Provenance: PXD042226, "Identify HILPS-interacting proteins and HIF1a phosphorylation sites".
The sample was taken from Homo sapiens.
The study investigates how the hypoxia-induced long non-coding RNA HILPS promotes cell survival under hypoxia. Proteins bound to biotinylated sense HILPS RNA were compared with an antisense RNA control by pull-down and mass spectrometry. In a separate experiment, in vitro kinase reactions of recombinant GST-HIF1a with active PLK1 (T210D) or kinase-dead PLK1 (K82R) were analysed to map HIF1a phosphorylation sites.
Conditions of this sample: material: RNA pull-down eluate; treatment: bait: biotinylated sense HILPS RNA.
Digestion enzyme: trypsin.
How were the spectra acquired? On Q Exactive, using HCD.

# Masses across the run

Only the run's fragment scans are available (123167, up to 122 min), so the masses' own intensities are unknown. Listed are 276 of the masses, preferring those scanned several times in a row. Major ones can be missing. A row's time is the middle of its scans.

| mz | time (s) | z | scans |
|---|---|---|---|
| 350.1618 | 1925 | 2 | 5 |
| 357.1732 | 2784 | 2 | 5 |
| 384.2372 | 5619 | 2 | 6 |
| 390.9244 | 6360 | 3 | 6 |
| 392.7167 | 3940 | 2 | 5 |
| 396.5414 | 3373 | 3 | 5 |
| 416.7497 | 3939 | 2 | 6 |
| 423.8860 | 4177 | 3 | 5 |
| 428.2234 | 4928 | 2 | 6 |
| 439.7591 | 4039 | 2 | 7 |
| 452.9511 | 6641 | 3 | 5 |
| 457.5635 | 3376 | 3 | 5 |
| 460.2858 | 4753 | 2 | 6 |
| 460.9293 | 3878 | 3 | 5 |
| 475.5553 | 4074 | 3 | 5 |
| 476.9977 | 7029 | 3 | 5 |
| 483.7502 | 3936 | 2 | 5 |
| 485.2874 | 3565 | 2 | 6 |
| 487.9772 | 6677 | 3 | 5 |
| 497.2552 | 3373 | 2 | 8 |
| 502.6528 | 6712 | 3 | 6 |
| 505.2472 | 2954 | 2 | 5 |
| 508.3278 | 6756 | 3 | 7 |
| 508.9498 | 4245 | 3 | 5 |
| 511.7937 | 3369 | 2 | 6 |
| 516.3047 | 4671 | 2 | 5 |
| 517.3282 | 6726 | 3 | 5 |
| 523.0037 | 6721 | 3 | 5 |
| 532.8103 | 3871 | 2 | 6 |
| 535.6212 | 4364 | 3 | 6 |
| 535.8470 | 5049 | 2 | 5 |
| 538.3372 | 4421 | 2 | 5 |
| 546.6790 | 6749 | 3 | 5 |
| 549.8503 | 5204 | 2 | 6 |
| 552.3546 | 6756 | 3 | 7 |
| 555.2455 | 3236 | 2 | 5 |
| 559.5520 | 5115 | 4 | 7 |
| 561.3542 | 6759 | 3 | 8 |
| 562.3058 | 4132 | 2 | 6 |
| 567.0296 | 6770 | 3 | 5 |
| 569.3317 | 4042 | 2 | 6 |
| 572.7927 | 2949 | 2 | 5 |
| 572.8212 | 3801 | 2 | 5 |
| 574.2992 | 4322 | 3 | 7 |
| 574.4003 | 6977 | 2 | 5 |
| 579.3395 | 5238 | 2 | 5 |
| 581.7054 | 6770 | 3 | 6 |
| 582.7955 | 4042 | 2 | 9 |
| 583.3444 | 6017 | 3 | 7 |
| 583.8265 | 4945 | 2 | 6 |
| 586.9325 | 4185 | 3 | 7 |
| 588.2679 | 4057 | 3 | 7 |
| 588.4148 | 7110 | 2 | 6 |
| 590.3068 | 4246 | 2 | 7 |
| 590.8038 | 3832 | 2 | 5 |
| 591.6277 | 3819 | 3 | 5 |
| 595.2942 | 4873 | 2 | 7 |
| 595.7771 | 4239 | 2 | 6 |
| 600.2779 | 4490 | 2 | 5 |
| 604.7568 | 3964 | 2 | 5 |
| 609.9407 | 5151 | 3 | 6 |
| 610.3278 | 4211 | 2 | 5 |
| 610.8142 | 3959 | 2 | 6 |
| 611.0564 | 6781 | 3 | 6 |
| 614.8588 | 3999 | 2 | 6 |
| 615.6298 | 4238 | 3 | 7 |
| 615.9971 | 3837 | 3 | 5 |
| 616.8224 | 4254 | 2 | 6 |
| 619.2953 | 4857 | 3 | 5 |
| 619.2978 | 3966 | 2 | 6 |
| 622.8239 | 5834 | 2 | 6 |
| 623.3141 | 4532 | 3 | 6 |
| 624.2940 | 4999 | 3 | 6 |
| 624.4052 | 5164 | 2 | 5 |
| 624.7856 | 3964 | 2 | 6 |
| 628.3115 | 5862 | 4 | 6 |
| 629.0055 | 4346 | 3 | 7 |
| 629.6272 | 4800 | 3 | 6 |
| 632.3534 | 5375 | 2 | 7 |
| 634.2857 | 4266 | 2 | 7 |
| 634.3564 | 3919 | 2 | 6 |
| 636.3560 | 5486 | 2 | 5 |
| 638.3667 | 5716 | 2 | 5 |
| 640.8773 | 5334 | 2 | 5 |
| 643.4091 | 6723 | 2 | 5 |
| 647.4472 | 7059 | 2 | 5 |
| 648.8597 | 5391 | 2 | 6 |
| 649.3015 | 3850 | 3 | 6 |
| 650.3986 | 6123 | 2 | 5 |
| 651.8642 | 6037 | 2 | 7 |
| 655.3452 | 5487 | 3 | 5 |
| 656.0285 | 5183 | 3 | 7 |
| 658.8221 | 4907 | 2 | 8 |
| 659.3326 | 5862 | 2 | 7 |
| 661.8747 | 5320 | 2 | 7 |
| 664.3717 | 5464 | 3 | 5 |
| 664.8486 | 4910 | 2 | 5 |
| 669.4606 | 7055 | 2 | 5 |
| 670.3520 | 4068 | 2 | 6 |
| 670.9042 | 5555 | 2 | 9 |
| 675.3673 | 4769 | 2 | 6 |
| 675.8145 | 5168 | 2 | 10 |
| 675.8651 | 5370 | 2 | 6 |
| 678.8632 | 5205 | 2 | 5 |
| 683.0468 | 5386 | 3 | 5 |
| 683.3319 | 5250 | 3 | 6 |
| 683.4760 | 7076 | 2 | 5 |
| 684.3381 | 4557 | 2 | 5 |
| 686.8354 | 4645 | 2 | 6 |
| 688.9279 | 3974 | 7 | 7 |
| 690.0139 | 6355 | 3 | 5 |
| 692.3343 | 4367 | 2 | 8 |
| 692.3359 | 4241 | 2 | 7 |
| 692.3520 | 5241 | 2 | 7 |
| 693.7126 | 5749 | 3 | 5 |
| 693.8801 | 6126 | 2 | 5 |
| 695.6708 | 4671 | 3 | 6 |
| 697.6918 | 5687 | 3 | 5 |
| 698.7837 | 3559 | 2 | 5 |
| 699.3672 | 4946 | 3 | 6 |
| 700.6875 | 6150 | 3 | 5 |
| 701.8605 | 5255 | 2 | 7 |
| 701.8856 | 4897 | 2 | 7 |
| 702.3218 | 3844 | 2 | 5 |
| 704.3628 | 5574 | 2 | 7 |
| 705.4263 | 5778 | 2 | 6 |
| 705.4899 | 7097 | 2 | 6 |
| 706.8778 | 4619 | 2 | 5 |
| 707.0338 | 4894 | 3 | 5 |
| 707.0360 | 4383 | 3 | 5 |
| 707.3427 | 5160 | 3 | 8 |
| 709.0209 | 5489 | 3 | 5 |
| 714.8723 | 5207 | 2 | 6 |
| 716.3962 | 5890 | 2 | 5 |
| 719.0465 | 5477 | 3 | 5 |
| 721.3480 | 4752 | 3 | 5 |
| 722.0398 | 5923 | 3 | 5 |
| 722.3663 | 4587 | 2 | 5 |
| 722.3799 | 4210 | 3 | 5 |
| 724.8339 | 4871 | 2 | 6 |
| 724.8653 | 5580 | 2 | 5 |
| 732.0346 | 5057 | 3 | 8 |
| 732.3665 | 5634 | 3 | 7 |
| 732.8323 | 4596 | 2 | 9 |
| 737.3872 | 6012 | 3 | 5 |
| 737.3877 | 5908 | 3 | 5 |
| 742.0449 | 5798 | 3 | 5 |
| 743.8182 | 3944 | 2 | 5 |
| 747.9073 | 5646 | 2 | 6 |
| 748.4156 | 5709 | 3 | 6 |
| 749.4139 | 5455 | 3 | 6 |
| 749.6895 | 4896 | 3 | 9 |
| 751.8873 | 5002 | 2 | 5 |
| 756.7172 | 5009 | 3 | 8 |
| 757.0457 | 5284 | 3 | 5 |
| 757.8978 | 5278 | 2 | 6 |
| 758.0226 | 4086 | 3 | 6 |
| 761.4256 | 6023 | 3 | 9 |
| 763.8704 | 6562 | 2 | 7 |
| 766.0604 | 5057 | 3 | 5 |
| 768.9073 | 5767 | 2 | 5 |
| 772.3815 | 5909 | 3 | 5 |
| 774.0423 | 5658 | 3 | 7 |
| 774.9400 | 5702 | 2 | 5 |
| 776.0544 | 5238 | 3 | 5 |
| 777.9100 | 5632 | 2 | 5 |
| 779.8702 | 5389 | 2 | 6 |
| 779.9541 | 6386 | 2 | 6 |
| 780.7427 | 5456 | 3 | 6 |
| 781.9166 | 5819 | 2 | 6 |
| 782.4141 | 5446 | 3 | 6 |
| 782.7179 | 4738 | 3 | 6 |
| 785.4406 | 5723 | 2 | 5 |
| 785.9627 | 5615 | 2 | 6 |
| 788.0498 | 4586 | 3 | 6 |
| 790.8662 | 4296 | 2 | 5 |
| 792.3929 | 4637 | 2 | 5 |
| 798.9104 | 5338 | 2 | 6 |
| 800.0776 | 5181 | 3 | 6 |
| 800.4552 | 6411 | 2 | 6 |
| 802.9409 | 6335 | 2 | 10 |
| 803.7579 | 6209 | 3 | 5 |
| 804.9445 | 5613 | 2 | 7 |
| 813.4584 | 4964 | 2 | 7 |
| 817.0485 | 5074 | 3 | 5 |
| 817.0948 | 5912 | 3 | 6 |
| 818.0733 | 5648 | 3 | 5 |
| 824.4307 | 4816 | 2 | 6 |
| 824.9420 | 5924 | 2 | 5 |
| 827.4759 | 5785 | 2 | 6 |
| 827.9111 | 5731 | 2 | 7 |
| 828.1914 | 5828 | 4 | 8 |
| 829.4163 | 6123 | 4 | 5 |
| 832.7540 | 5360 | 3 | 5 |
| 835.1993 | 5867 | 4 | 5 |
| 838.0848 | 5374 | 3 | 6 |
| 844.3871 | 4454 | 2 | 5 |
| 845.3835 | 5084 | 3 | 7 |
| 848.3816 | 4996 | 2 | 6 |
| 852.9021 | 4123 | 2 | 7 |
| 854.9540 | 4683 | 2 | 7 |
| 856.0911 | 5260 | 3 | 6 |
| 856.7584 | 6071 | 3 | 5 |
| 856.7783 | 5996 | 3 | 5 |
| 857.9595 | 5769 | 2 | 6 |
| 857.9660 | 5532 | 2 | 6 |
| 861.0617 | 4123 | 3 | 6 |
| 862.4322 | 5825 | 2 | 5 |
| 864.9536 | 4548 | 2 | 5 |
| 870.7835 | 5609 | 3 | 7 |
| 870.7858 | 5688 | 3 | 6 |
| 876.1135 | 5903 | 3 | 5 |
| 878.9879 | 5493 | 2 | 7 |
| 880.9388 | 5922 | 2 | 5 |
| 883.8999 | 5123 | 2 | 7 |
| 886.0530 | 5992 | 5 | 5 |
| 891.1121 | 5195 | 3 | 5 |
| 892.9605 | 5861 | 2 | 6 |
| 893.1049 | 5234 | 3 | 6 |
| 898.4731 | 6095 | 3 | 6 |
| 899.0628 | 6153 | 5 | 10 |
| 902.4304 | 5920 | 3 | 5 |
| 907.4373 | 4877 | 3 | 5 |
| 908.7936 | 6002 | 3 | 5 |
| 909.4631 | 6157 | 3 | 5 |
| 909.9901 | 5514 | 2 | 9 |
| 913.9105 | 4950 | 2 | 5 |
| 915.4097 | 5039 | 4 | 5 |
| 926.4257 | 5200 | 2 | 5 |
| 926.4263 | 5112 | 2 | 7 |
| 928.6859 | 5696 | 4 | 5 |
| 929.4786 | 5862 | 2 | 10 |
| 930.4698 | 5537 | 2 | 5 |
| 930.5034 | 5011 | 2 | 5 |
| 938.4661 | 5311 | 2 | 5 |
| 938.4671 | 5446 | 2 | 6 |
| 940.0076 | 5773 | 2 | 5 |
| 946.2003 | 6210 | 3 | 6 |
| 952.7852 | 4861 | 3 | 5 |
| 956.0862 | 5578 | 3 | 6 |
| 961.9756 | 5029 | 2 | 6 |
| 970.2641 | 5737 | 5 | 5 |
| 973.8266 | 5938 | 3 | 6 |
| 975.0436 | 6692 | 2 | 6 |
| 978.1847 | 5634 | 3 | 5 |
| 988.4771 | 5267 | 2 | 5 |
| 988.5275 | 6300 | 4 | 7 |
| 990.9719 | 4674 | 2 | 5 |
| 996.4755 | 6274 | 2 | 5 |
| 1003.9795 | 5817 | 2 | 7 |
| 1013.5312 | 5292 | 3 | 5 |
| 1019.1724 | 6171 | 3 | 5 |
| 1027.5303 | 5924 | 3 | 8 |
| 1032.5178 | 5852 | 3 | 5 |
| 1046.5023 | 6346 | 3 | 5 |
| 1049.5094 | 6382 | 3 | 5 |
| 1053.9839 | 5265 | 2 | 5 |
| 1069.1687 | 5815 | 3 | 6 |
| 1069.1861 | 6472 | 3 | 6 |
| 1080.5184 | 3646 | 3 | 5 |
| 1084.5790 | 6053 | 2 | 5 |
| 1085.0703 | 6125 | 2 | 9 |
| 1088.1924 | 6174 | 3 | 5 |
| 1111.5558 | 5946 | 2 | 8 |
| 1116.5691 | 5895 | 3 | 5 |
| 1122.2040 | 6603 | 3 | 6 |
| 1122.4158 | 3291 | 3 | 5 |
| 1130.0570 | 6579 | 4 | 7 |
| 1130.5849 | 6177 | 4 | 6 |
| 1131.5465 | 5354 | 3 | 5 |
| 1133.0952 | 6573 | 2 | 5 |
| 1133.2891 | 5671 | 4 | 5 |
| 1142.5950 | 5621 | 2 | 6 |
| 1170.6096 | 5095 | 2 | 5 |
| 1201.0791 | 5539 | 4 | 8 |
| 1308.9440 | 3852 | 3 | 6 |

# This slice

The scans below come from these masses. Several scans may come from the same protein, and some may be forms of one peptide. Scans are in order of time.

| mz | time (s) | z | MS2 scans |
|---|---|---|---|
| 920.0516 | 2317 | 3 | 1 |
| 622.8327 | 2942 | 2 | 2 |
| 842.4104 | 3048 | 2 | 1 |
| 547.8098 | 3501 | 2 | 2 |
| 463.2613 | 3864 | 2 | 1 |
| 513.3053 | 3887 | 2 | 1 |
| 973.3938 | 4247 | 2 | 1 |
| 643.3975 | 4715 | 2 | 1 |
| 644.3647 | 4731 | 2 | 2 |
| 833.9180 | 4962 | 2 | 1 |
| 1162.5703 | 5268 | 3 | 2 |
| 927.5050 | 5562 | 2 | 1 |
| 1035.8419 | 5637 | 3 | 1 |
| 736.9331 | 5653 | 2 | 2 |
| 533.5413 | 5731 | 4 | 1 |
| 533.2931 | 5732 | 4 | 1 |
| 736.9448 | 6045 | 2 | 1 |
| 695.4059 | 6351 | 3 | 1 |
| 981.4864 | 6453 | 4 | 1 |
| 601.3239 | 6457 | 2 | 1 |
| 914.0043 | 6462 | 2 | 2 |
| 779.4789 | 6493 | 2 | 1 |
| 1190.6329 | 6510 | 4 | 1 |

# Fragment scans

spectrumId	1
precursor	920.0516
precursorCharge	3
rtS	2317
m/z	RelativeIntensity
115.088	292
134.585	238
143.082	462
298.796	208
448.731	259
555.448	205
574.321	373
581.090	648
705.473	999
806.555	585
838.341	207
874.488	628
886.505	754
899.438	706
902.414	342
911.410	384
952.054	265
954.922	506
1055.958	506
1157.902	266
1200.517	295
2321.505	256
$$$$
Fragment matches: 574.321 y6; 886.505 y9; 911.410 y18++; 1055.958 y21++; 1200.517 y24++; 143.082 b2; 902.414 y18-H2O++; 115.088 a2
Call: AAESSSDSSDSDSSEDDEAPSKPAGTTK, probability 0.60; alternatively something else, probability 0.40
Protein: Nucleolar and coiled-body phosphoprotein 1 (NOLC1, Q14978), if the peptide is right

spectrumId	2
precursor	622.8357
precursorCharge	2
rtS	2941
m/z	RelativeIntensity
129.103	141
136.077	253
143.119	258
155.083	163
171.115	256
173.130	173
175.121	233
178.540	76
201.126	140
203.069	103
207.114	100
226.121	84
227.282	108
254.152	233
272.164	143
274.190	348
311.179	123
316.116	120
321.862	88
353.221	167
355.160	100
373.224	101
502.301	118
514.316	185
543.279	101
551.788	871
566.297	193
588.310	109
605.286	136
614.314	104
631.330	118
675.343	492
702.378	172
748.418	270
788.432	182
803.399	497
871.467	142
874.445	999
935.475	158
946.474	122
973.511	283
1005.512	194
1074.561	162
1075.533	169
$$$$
Fragment matches: 175.121 y1; 373.224 y3; 588.310 y5; 675.343 y6; 803.399 y7; 874.445 y8; 973.511 y9; 1074.561 y10; 171.115 b2; 272.164 b3; 254.152 b3-H2O; 353.221 b4-H2O; 143.119 a2; 614.314 prec-NH3++; 173.130 int(TV-CO); 201.126 int(TV); 226.121 int(QP)
Call: GITVAQSSQPTR, probability 0.99
Protein: F-box only protein 10 (FBXO10, Q9UK96)

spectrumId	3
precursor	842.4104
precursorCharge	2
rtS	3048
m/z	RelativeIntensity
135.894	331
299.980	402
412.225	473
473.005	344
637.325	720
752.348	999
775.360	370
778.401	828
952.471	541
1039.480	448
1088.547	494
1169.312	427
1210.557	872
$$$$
Fragment matches: 637.325 y6; 752.348 y7; 952.471 y9; 1039.480 y10; 1210.557 y12
Call: GLTTTGNSSLN[Deamidated]STSNTK, probability 0.85; alternatively something else, probability 0.15
Protein: Zinc finger RNA-binding protein (ZFR, Q96KR1)

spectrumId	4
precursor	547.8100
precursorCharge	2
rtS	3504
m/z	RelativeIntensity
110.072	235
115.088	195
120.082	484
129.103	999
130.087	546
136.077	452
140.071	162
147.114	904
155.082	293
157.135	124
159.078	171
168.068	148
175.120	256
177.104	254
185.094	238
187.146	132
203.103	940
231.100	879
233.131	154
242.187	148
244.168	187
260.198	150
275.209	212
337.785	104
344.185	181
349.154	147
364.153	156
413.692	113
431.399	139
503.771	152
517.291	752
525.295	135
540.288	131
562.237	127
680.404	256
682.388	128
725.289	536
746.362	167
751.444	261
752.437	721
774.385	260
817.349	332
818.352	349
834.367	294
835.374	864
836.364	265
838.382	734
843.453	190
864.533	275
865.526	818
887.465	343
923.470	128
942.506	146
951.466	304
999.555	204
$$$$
Fragment matches: no ion series assigned
Call: not identified

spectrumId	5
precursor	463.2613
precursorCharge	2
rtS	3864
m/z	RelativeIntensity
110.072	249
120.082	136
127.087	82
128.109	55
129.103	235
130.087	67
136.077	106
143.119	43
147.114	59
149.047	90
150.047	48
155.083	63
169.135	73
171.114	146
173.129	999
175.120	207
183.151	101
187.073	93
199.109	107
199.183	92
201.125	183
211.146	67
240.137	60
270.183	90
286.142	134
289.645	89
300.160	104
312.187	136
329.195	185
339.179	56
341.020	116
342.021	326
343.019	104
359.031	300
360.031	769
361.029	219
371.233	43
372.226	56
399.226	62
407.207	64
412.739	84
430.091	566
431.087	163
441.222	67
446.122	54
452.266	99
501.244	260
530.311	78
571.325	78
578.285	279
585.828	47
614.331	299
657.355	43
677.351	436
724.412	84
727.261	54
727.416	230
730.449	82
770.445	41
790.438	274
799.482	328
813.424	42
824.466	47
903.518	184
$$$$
Fragment matches: 175.120 y1; 329.195 y3; 501.244 y5; 614.331 y6; 727.416 y7; 824.466 y8; 412.739 y8++; 199.109 b2; 312.187 b3; 171.114 a2
Call: TPLLGDGPR, probability 0.99
Protein: pre-mRNA 3' end processing protein WDR33 (WDR33, Q9C0J8)
Probably mixed in: TVEGVLIVHEHR, 3+, precursor 463.59. Ions: 201.125 b2; 441.222 y3; 578.285 y4; 677.351 y5; 790.438 y6; 903.518 y7

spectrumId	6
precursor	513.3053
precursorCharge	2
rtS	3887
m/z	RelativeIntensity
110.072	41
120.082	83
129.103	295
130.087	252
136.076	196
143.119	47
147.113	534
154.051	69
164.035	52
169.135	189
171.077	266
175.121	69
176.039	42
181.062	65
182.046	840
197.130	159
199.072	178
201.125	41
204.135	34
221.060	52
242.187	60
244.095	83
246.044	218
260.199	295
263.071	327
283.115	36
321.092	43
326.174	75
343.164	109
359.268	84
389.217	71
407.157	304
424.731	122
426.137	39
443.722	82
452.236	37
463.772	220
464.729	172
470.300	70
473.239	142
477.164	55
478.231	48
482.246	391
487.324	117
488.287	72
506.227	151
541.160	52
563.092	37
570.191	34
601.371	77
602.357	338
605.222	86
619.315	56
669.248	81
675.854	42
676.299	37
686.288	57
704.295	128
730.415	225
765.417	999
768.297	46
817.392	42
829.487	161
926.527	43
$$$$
Fragment matches: 147.113 y1; 204.135 y2; 389.217 y4; 488.287 y5; 601.371 y6; 730.415 y7; 829.487 y8; 463.772 y9++; 197.130 b2; 129.103 y1-H2O; 130.087 y1-NH3; 169.135 a2; 326.174 int(PVE)
Call: VPVEIVGQGK, probability 0.99
Protein: F-box only protein 10 (FBXO10, Q9UK96)
Probably mixed in: DM[Oxidation]YDQVLK, 2+, precursor 514.24. Ions: 260.199 y2; 263.071 b2; 359.268 y3; 426.137 b3; 487.324 y4; 541.160 b4; 602.357 y5; 765.417 y6; 768.297 b6

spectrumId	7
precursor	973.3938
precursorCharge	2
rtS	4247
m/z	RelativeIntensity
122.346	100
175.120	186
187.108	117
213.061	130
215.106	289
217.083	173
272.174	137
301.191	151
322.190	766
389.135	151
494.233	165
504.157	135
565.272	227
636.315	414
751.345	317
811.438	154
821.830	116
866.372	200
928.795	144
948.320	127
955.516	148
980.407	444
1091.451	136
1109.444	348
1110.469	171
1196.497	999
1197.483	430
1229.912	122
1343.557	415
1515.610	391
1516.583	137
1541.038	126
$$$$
Fragment matches: 175.120 y1; 322.190 y2; 494.233 y4; 565.272 y5; 636.315 y6; 751.345 y7; 866.372 y8; 980.407 y9; 1109.444 y10; 1196.497 y11; 1343.557 y12; 1515.610 y14; 215.106 b2; 1091.451 y10-H2O; 187.108 a2; 217.083 int(SE); 389.135 int(DSEG)
Call: VDSEGDFSENDDAAGDFR, probability 0.99
Protein: A-kinase anchor protein 8 (AKAP8, O43823)

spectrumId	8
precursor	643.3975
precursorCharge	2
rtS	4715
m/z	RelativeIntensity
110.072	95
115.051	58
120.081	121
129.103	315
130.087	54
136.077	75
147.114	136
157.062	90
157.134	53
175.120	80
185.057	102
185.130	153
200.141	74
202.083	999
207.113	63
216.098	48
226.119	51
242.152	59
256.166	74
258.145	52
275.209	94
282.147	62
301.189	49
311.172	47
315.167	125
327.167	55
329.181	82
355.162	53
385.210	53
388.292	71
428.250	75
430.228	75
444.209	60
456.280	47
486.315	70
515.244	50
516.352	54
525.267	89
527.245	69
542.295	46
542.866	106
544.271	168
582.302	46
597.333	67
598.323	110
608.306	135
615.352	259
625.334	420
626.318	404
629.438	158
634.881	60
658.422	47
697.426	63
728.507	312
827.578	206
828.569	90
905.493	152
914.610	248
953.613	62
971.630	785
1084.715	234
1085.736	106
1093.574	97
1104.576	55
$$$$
Fragment matches: 147.114 y1; 275.209 y2; 388.292 y3; 516.352 y4; 629.438 y5; 728.507 y6; 827.578 y7; 914.610 y8; 971.630 y9; 486.315 y9++; 1084.715 y10; 542.866 y10++; 202.083 b2; 315.167 b3; 129.103 y1-H2O; 130.087 y1-NH3; 953.613 y9-H2O; 185.057 b2-NH3; 355.162 b4-NH3; 634.881 prec-NH3++; 242.152 int(LQ); 258.145 int(LGS)
Call: SNLGSVVLQLKK, probability 0.99
Protein: ATP-dependent RNA helicase DHX15 (DHX15, O43143)

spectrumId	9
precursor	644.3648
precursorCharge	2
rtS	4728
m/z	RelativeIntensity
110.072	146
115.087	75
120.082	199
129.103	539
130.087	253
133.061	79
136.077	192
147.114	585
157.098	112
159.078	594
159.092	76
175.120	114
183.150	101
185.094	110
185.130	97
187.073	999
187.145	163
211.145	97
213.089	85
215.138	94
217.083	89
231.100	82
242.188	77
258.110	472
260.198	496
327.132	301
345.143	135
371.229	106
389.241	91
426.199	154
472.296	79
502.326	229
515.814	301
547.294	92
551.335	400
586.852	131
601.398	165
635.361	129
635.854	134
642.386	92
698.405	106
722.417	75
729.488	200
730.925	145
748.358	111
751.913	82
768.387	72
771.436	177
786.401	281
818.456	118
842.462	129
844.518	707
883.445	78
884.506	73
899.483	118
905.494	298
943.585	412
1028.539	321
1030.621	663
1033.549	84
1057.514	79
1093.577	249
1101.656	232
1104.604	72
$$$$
Fragment matches: 147.114 y1; 260.198 y2; 389.241 y3; 502.326 y4; 601.398 y5; 729.488 y6; 844.518 y7; 943.585 y8; 472.296 y8++; 1030.621 y9; 515.814 y9++; 1101.656 y10; 551.335 y10++; 586.852 y11++; 187.073 b2; 258.110 b3; 345.143 b4; 786.401 b8; 899.483 b9; 1028.539 b10; 129.103 y1-H2O; 130.087 y1-NH3; 242.188 y2-H2O; 371.229 y3-H2O; 327.132 b4-H2O; 426.199 b5-H2O; 768.387 b8-H2O; 159.078 a2; 635.361 prec-H2O++; 635.854 prec-NH3++
Call: DAASVDKVLELK, probability 0.99
Protein: Heterogeneous nuclear ribonucleoprotein D-like (HNRNPDL, O14979)

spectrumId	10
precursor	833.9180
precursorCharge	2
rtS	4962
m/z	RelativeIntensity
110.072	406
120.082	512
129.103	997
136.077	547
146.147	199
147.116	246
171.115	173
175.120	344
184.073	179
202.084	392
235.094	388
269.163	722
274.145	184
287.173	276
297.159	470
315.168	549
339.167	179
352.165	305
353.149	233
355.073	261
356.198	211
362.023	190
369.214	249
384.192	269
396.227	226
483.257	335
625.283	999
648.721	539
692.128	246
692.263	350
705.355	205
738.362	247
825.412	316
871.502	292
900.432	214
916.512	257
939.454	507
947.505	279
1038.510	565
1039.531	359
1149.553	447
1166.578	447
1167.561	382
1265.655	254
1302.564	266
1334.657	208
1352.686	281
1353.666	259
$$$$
Fragment matches: 235.094 y2; 625.283 y5; 738.362 y6; 825.412 y7; 939.454 y8; 1038.510 y9; 1166.578 y10; 1265.655 y11; 1352.686 y12; 202.084 b3; 315.168 b4; 1149.553 y10-NH3; 1334.657 y12-H2O; 184.073 b3-H2O; 297.159 b4-H2O; 384.192 b5-H2O; 483.257 b6-H2O; 287.173 a4; 120.082 imm F
Call: GGSISVQVNSIKFDSE, probability 0.99
Protein: Nucleolar and coiled-body phosphoprotein 1 (NOLC1, Q14978)

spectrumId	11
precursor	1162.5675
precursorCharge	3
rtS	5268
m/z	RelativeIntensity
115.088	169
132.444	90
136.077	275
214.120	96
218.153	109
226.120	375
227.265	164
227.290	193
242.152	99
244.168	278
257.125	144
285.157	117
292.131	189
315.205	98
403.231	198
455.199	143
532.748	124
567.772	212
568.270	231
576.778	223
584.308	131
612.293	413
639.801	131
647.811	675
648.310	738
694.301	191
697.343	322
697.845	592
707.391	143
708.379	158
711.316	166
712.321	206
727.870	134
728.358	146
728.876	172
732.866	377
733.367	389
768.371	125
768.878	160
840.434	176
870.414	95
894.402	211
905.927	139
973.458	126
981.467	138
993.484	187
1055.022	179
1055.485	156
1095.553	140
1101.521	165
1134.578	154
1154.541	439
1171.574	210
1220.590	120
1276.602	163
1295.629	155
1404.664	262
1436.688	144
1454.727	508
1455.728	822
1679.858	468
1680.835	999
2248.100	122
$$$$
Fragment matches: 244.168 y2; 315.205 y3; 1171.574 y10; 1454.727 y13; 727.870 y13++; 1679.858 y15; 840.434 y15++; 292.131 b2; 455.199 b3; 711.316 b5; 1154.541 y10-NH3; 1276.602 b12-H2O; 214.120 int(AAA); 242.152 int(AAV); 285.157 int(AAAA); 136.077 imm Y; 1455.728 y13 13C
Call: QYYQQPTATAAAVAAAAQ[Deamidated]PQPSVAETYYQTAPK, probability 0.35; alternatively QYYQQPTATAAAVAAAAQPQPSVAETYYQTAPK with an M+1 precursor, probability 0.35; alternatively QYYQQPTATAAAVAAAAQPQ[Deamidated]PSVAETYYQTAPK, probability 0.10; alternatively something else, probability 0.20
Protein: Zinc finger RNA-binding protein (ZFR, Q96KR1), if the peptide is right

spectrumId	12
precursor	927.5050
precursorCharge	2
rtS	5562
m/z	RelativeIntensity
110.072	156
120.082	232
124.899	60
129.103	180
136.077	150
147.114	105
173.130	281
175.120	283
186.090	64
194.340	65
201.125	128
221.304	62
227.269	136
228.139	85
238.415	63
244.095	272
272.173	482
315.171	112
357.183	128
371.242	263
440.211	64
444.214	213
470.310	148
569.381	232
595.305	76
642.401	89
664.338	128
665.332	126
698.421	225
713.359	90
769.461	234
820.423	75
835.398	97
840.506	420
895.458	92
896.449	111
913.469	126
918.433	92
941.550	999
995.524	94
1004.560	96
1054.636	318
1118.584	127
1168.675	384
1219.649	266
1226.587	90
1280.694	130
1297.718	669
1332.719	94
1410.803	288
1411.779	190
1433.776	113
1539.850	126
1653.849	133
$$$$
Fragment matches: 175.120 y1; 272.173 y2; 371.242 y3; 470.310 y4; 569.381 y5; 698.421 y6; 769.461 y7; 840.506 y8; 941.550 y9; 1054.636 y10; 1168.675 y11; 1297.718 y12; 1410.803 y13; 1539.850 y14; 201.125 b2; 315.171 b3; 444.214 b4; 913.469 b8; 1280.694 y12-NH3; 895.458 b8-H2O; 896.449 b8-NH3; 173.130 a2; 244.095 int(NE)
Call: TVNELQ[Deamidated]NLTAAEVVVPR, probability 0.99
Protein: Insulin-like growth factor 2 mRNA-binding protein 1 (IGF2BP1, Q9NZI8)

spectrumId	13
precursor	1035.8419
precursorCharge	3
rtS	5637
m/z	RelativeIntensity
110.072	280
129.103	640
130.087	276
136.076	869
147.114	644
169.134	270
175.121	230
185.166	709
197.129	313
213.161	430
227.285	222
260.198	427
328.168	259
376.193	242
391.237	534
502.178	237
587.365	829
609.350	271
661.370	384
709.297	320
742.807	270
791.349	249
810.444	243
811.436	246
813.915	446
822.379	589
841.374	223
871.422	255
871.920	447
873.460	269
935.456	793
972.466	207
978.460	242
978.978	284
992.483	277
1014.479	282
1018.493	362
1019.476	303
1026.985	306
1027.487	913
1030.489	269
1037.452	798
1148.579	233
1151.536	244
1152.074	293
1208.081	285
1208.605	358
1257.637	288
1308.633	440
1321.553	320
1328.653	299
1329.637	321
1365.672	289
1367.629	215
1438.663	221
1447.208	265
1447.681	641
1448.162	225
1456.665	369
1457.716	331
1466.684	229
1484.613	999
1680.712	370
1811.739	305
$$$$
Fragment matches: 175.121 y1; 376.193 y3; 709.297 y6; 822.379 y7; 935.456 y8; 1148.579 y10; 1151.536 y20++; 1208.081 y21++; 1447.208 y25++; 213.161 b2; 1365.672 b24++; 1447.681 y13-H2O; 978.460 y17-H2O++; 1438.663 y25-NH3++; 1308.633 b11-H2O; 1027.487 b18-H2O++; 1457.716 b26-NH3++; 185.166 a2; 110.072 imm H; 136.076 imm Y
Call: VLYDAEISQIH[Carbamidomethyl]QSVTDTNVILSMDNSR, probability 0.15; alternatively VLYDAE[Carbamidomethyl]ISQIHQSVTDTNVILSMDNSR, probability 0.10; alternatively VLYDAEISQIHQSVTD[Carbamidomethyl]TNVILSMDNSR, probability 0.05; alternatively something else, probability 0.70
These differ only in where the modification sits.
Protein: Keratin, type II cytoskeletal 2 epidermal (KRT2, P35908) (or a close relative), a common contaminant, if the peptide is right

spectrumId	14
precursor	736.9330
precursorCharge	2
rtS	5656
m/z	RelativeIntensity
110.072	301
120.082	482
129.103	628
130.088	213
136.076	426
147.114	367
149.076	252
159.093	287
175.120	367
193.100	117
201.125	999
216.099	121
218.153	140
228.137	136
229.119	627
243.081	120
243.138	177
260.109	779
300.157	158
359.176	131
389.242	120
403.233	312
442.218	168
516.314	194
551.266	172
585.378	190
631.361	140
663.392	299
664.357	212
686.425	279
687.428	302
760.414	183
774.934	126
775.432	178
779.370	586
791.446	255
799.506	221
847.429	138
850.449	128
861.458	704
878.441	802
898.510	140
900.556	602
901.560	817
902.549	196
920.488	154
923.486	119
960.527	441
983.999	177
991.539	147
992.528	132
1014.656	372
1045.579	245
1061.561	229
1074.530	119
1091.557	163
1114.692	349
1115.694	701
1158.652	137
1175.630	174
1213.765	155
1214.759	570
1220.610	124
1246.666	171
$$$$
Fragment matches: 175.120 y1; 585.378 y5; 686.425 y6; 799.506 y7; 900.556 y8; 1114.692 y10; 1213.765 y11; 260.109 b2; 359.176 b3; 243.081 b2-NH3; 442.218 b4-H2O
Call: MQVTITLTSPIIR, probability 0.99
Protein: Zinc finger RNA-binding protein (ZFR, Q96KR1)
Probably mixed in: LGEHNIDVLEGNEQFINAAK, 3+, precursor 737.71. Ions: 147.114 y1; 218.153 y2; 300.157 b3; 403.233 y4; 516.314 y5; 663.392 y6; 779.370 b7; 791.446 y7; 878.441 b8; 920.488 y8; 1091.557 y10

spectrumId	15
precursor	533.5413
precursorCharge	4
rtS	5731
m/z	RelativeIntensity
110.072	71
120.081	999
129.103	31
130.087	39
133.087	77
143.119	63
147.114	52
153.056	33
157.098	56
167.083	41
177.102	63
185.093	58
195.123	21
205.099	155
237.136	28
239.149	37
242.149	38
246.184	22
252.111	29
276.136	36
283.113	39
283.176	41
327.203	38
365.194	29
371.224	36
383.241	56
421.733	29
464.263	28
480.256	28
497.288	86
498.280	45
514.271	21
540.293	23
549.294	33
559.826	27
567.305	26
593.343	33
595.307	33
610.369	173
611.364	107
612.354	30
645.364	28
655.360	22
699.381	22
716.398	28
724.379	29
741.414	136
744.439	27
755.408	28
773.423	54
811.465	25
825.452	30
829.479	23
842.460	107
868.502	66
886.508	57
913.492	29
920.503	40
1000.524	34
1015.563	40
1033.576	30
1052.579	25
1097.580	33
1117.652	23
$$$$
Fragment matches: no ion series assigned
Call: not identified

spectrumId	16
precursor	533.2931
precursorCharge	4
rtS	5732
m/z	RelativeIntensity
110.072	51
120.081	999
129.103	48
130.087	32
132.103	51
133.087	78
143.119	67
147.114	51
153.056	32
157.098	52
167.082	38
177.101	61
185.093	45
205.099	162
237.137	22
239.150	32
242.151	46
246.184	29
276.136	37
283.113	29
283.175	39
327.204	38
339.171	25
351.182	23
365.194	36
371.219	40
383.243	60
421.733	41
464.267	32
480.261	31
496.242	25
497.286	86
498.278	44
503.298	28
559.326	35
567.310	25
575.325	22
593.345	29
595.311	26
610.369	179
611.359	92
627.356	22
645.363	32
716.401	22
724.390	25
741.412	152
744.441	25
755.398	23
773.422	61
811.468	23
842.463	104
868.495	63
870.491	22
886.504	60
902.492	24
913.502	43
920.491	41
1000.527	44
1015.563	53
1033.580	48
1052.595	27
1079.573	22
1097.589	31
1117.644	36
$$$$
Fragment matches: 147.114 y1; 496.242 y4; 1033.580 y8; 773.422 y13++; 741.412 b6; 371.219 b6++; 842.463 b7; 421.733 b7++; 1000.527 b9; 1097.589 b10; 627.356 b11++; 129.103 y1-H2O; 130.087 y1-NH3; 1015.563 y8-H2O; 567.310 b5-H2O; 724.390 b6-NH3; 1079.573 b10-H2O; 110.072 imm H
Call: HPPRPRTTGPRPRQDPHK, probability 0.90
Protein: Centromere protein T (CENPT, Q96BT3)

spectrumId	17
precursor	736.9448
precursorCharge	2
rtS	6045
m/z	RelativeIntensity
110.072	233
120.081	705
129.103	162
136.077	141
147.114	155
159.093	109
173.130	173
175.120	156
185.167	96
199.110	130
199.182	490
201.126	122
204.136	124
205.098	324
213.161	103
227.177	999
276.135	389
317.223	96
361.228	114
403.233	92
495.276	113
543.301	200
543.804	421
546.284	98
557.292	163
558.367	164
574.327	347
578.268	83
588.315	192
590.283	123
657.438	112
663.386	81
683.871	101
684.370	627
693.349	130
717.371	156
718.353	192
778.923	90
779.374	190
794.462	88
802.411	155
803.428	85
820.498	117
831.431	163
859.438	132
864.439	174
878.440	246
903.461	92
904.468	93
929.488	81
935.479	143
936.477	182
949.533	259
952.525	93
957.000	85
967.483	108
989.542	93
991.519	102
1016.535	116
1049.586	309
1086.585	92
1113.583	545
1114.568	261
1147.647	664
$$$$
Fragment matches: 147.114 y1; 204.136 y2; 317.223 y3; 558.367 y6; 657.438 y7; 820.498 y8; 949.533 y9; 1147.647 y11; 574.327 y11++; 227.177 b2; 129.103 y1-H2O; 199.182 a2; 136.077 imm Y
Call: LLVPTQ[Deamidated]YVGAIIGK, probability 0.99
Protein: Insulin-like growth factor 2 mRNA-binding protein 1 (IGF2BP1, Q9NZI8)

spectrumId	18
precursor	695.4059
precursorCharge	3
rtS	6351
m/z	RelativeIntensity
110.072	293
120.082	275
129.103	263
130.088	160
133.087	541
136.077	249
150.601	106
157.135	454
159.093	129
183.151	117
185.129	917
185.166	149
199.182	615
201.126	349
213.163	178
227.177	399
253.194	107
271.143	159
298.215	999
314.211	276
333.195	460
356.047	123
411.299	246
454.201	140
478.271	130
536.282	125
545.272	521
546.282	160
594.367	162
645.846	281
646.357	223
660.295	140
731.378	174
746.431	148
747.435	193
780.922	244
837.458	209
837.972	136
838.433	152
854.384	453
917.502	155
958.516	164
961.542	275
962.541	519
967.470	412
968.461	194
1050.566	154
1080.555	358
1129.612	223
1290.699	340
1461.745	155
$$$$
Fragment matches: 333.195 y2; 545.272 y4; 660.295 y5; 854.384 y7; 967.470 y8; 1080.555 y9; 1290.699 y11; 645.846 y11++; 1461.745 y13; 731.378 y13++; 780.922 y14++; 837.458 y15++; 185.129 b2; 298.215 b3; 411.299 b4; 129.103 y1-H2O; 130.088 y1-NH3; 157.135 a2; 185.166 int(IV-CO); 199.182 int(LL-CO); 213.163 int(IV); 227.177 int(LL); 271.143 int(VGN); 110.072 imm H; 159.093 imm W
Call: ALLIIVGNPLLLGHDPDWK, probability 0.99
Protein: Helicase MOV-10 (MOV10, Q9HCE1)

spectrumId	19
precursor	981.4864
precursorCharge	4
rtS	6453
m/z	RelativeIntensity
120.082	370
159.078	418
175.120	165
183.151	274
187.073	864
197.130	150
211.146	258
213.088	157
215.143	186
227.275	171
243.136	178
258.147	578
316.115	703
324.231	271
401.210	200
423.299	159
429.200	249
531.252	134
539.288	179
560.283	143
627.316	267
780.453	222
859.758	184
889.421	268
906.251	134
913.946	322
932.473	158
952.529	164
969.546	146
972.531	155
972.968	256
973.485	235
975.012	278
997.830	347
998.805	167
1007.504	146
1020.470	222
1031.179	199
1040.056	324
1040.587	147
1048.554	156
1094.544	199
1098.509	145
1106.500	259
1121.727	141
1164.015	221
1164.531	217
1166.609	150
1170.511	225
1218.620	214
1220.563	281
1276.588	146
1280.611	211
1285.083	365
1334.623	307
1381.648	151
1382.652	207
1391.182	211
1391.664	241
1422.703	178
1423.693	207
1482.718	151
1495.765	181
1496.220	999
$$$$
Fragment matches: 539.288 y5; 1170.511 y12; 1020.470 y20++; 1106.500 y22++; 1164.015 y23++; 1220.563 y24++; 1285.083 y25++; 1334.623 y26++; 1391.182 y27++; 1496.220 y29++; 997.830 y29+++; 187.073 b2; 316.115 b3; 429.200 b4; 932.473 b9; 1276.588 y25-NH3++; 1382.652 y27-NH3++; 159.078 a2; 183.151 int(PI-CO); 197.130 int(VP); 211.146 int(PI); 215.143 int(EL-CO); 243.136 int(EL); 258.147 int(TGV); 324.231 int(PIL); 423.299 int(VPIL); 120.082 imm F
Call: GEELFTGVVPILVELDGDVN[Deamidated]GHKFSVSGEGEGDATYGK, probability 0.70; alternatively something else, probability 0.30
Protein: Green fluorescent protein (GFP, P42212, Aequorea victoria), if the peptide is right

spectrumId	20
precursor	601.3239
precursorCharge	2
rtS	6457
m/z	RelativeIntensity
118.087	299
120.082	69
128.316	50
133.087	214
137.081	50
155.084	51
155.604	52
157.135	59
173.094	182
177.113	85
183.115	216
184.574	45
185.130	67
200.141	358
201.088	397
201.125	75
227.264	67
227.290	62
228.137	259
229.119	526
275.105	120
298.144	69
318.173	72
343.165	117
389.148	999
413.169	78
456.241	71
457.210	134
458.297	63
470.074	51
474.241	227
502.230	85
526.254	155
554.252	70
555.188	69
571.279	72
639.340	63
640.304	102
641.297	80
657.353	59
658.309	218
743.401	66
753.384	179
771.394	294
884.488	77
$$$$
Fragment matches: 118.087 y1; 318.173 y3; 228.137 b2; 343.165 b3; 456.241 b4; 571.279 b5; 658.309 b6; 771.394 b7; 884.488 b8; 229.119 y2-H2O; 554.252 b5-NH3; 640.304 b6-H2O; 753.384 b7-H2O; 200.141 a2; 743.401 a7
Call: NLDLDSIIAEV, probability 0.99
Protein: Keratin, type II cytoskeletal 2 epidermal (KRT2, P35908) (or a close relative), a common contaminant

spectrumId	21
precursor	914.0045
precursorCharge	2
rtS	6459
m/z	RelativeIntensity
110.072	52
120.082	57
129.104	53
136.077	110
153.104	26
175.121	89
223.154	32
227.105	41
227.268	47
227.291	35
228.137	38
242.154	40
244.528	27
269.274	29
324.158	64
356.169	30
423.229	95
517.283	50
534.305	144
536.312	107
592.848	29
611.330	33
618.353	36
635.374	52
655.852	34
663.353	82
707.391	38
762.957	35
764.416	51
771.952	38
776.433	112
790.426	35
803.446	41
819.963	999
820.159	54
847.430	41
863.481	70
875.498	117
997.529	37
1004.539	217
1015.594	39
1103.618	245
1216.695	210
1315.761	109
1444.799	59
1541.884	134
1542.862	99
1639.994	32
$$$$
Fragment matches: 175.121 y1; 534.305 y4; 663.353 y5; 776.433 y6; 875.498 y7; 1004.539 y8; 1103.618 y9; 1216.695 y10; 1315.761 y11; 1444.799 y12; 1541.884 y13; 819.963 y14++; 517.283 y4-NH3; 227.105 int(PE); 324.158 int(PPE); 423.229 int(PPEV); 536.312 int(PPEVI); 635.374 int(PPEVIV); 136.077 imm Y
Call: STPPEVIVEVLEPYVR, probability 0.99
Protein: RNA-binding protein 6 (RBM6, P78332)

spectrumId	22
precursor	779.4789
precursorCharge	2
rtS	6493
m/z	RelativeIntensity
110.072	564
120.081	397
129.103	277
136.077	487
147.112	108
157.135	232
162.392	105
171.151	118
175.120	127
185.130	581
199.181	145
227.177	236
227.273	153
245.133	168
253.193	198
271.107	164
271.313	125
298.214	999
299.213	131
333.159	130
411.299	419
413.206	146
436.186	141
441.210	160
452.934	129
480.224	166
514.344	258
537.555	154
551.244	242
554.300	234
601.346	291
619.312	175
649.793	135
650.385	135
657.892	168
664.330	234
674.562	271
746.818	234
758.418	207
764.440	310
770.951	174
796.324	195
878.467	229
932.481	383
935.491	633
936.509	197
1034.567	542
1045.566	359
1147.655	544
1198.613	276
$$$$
Against scan 18, the neutral mass is about 526.25 Da lighter. Shared peaks include scan 18's b2, b3 and b4. Moved by the same mass: scan 18's y8 to 441.210 (y4 here), y9 to 554.300 (y5 here), y11 to 764.440 (y7 here), y13 to 935.491 (y9 here).
Fragment matches: 271.107 y2; 441.210 y4; 554.300 y5; 764.440 y7; 878.467 y8; 935.491 y9; 1034.567 y10; 1147.655 y11; 185.130 b2; 298.214 b3; 411.299 b4; 157.135 a2; 770.951 prec-NH3++; 199.181 int(LL-CO); 227.177 int(LL); 110.072 imm H
Call: ALLIIVGNPLLLGHD, probability 0.99
Protein: Helicase MOV-10 (MOV10, Q9HCE1)

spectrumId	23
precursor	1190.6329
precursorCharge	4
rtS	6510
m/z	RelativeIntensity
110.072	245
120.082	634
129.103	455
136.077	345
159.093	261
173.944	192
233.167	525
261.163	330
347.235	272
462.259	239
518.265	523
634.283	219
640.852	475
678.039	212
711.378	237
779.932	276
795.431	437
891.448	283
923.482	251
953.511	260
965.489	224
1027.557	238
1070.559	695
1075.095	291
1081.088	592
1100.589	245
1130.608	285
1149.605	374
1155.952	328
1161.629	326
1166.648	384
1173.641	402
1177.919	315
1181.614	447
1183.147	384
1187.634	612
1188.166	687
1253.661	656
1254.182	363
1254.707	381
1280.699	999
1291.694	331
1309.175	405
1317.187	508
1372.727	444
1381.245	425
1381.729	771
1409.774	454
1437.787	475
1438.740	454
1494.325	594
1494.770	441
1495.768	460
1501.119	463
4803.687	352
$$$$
Fragment matches: 347.235 y3; 462.259 y4; 795.431 y7; 923.482 y8; 1070.559 y9; 1280.699 y11; 640.852 y11++; 1081.088 y19++; 1130.608 y20++; 1187.634 y21++; 1317.187 y23++; 1381.245 y24++; 1437.787 y25++; 1494.325 y26++; 261.163 b2; 518.265 b4; 1100.589 b9; 129.103 y1-H2O; 1372.727 y24-NH3++; 233.167 a2; 120.082 imm F; 136.077 imm Y; 159.093 imm W
Call: FLEQQNQVLQTKWELLQQMNVGTRPINLEPIFQGYIDSLK, probability 0.90
Protein: Keratin, type II cytoskeletal 2 epidermal (KRT2, P35908) (or a close relative), a common contaminant

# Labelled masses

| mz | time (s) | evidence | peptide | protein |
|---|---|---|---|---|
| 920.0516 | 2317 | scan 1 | AAESSSDSSDSDSSEDDEAPSKPAGTTK (uncertain) | NOLC1, if the peptide is right |
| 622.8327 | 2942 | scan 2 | GITVAQSSQPTR | FBXO10 |
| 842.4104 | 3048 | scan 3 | GLTTTGNSSLN[Deamidated]STSNTK | ZFR |
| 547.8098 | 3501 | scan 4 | unassigned | - |
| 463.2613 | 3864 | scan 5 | TPLLGDGPR | WDR33 |
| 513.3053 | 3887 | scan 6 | VPVEIVGQGK | FBXO10 |
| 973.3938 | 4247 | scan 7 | VDSEGDFSENDDAAGDFR | AKAP8 |
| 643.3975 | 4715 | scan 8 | SNLGSVVLQLKK | DHX15 |
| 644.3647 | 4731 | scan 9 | DAASVDKVLELK | HNRNPDL |
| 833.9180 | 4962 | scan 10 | GGSISVQVNSIKFDSE | NOLC1 |
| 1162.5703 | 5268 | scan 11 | QYYQQPTATAAAVAAAAQ[Deamidated]PQPSVAETYYQTAPK (only a guess) | ZFR, if the peptide is right |
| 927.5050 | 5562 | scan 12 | TVNELQ[Deamidated]NLTAAEVVVPR | IGF2BP1 |
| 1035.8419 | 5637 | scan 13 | VLYDAEISQIH[Carbamidomethyl]QSVTDTNVILSMDNSR (only a guess) | KRT2 (or a close relative), a contaminant, if the peptide is right |
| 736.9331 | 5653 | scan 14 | MQVTITLTSPIIR | ZFR |
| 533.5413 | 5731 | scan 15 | unassigned | - |
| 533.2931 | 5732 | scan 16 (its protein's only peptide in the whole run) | HPPRPRTTGPRPRQDPHK | CENPT (rests on one peptide) |
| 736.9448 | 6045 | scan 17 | LLVPTQ[Deamidated]YVGAIIGK | IGF2BP1 |
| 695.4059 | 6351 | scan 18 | ALLIIVGNPLLLGHDPDWK | MOV10 |
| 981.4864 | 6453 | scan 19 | GEELFTGVVPILVELDGDVN[Deamidated]GHKFSVSGEGEGDATYGK (uncertain) | GFP, if the peptide is right |
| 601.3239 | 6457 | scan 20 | NLDLDSIIAEV | KRT2 (or a close relative), a contaminant |
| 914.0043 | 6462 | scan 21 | STPPEVIVEVLEPYVR | RBM6 |
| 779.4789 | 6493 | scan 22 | ALLIIVGNPLLLGHD | MOV10 |
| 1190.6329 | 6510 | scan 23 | FLEQQNQVLQTKWELLQQMNVGTRPINLEPIFQGYIDSLK | KRT2 (or a close relative), a contaminant |

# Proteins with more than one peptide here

- Scans 2 and 6: 2 peptides of F-box only protein 10 (FBXO10, Q9UK96). These scans cover residues 151-160 and 759-770 of its 956 residues.
- Scans 3 and 14: 2 peptides of Zinc finger RNA-binding protein (ZFR, Q96KR1). These scans cover residues 468-484 and 861-873 of its 1074 residues. Scan 11 may belong here too.
- Scans 12 and 17: 2 peptides of Insulin-like growth factor 2 mRNA-binding protein 1 (IGF2BP1, Q9NZI8). These scans cover residues 200-213 and 509-525 of its 577 residues.
- Scans 18 and 22: 2 peptides of Helicase MOV-10 (MOV10, Q9HCE1). These scans cover residues 914-932 of its 1003 residues.
- Scans 20 and 23: 2 peptides of Keratin, type II cytoskeletal 2 epidermal (KRT2, P35908), a common contaminant. These scans cover residues 198-237 and 342-352 of its 639 residues. 1 of the peptides could also come from a close relative. Scan 13 may belong here too.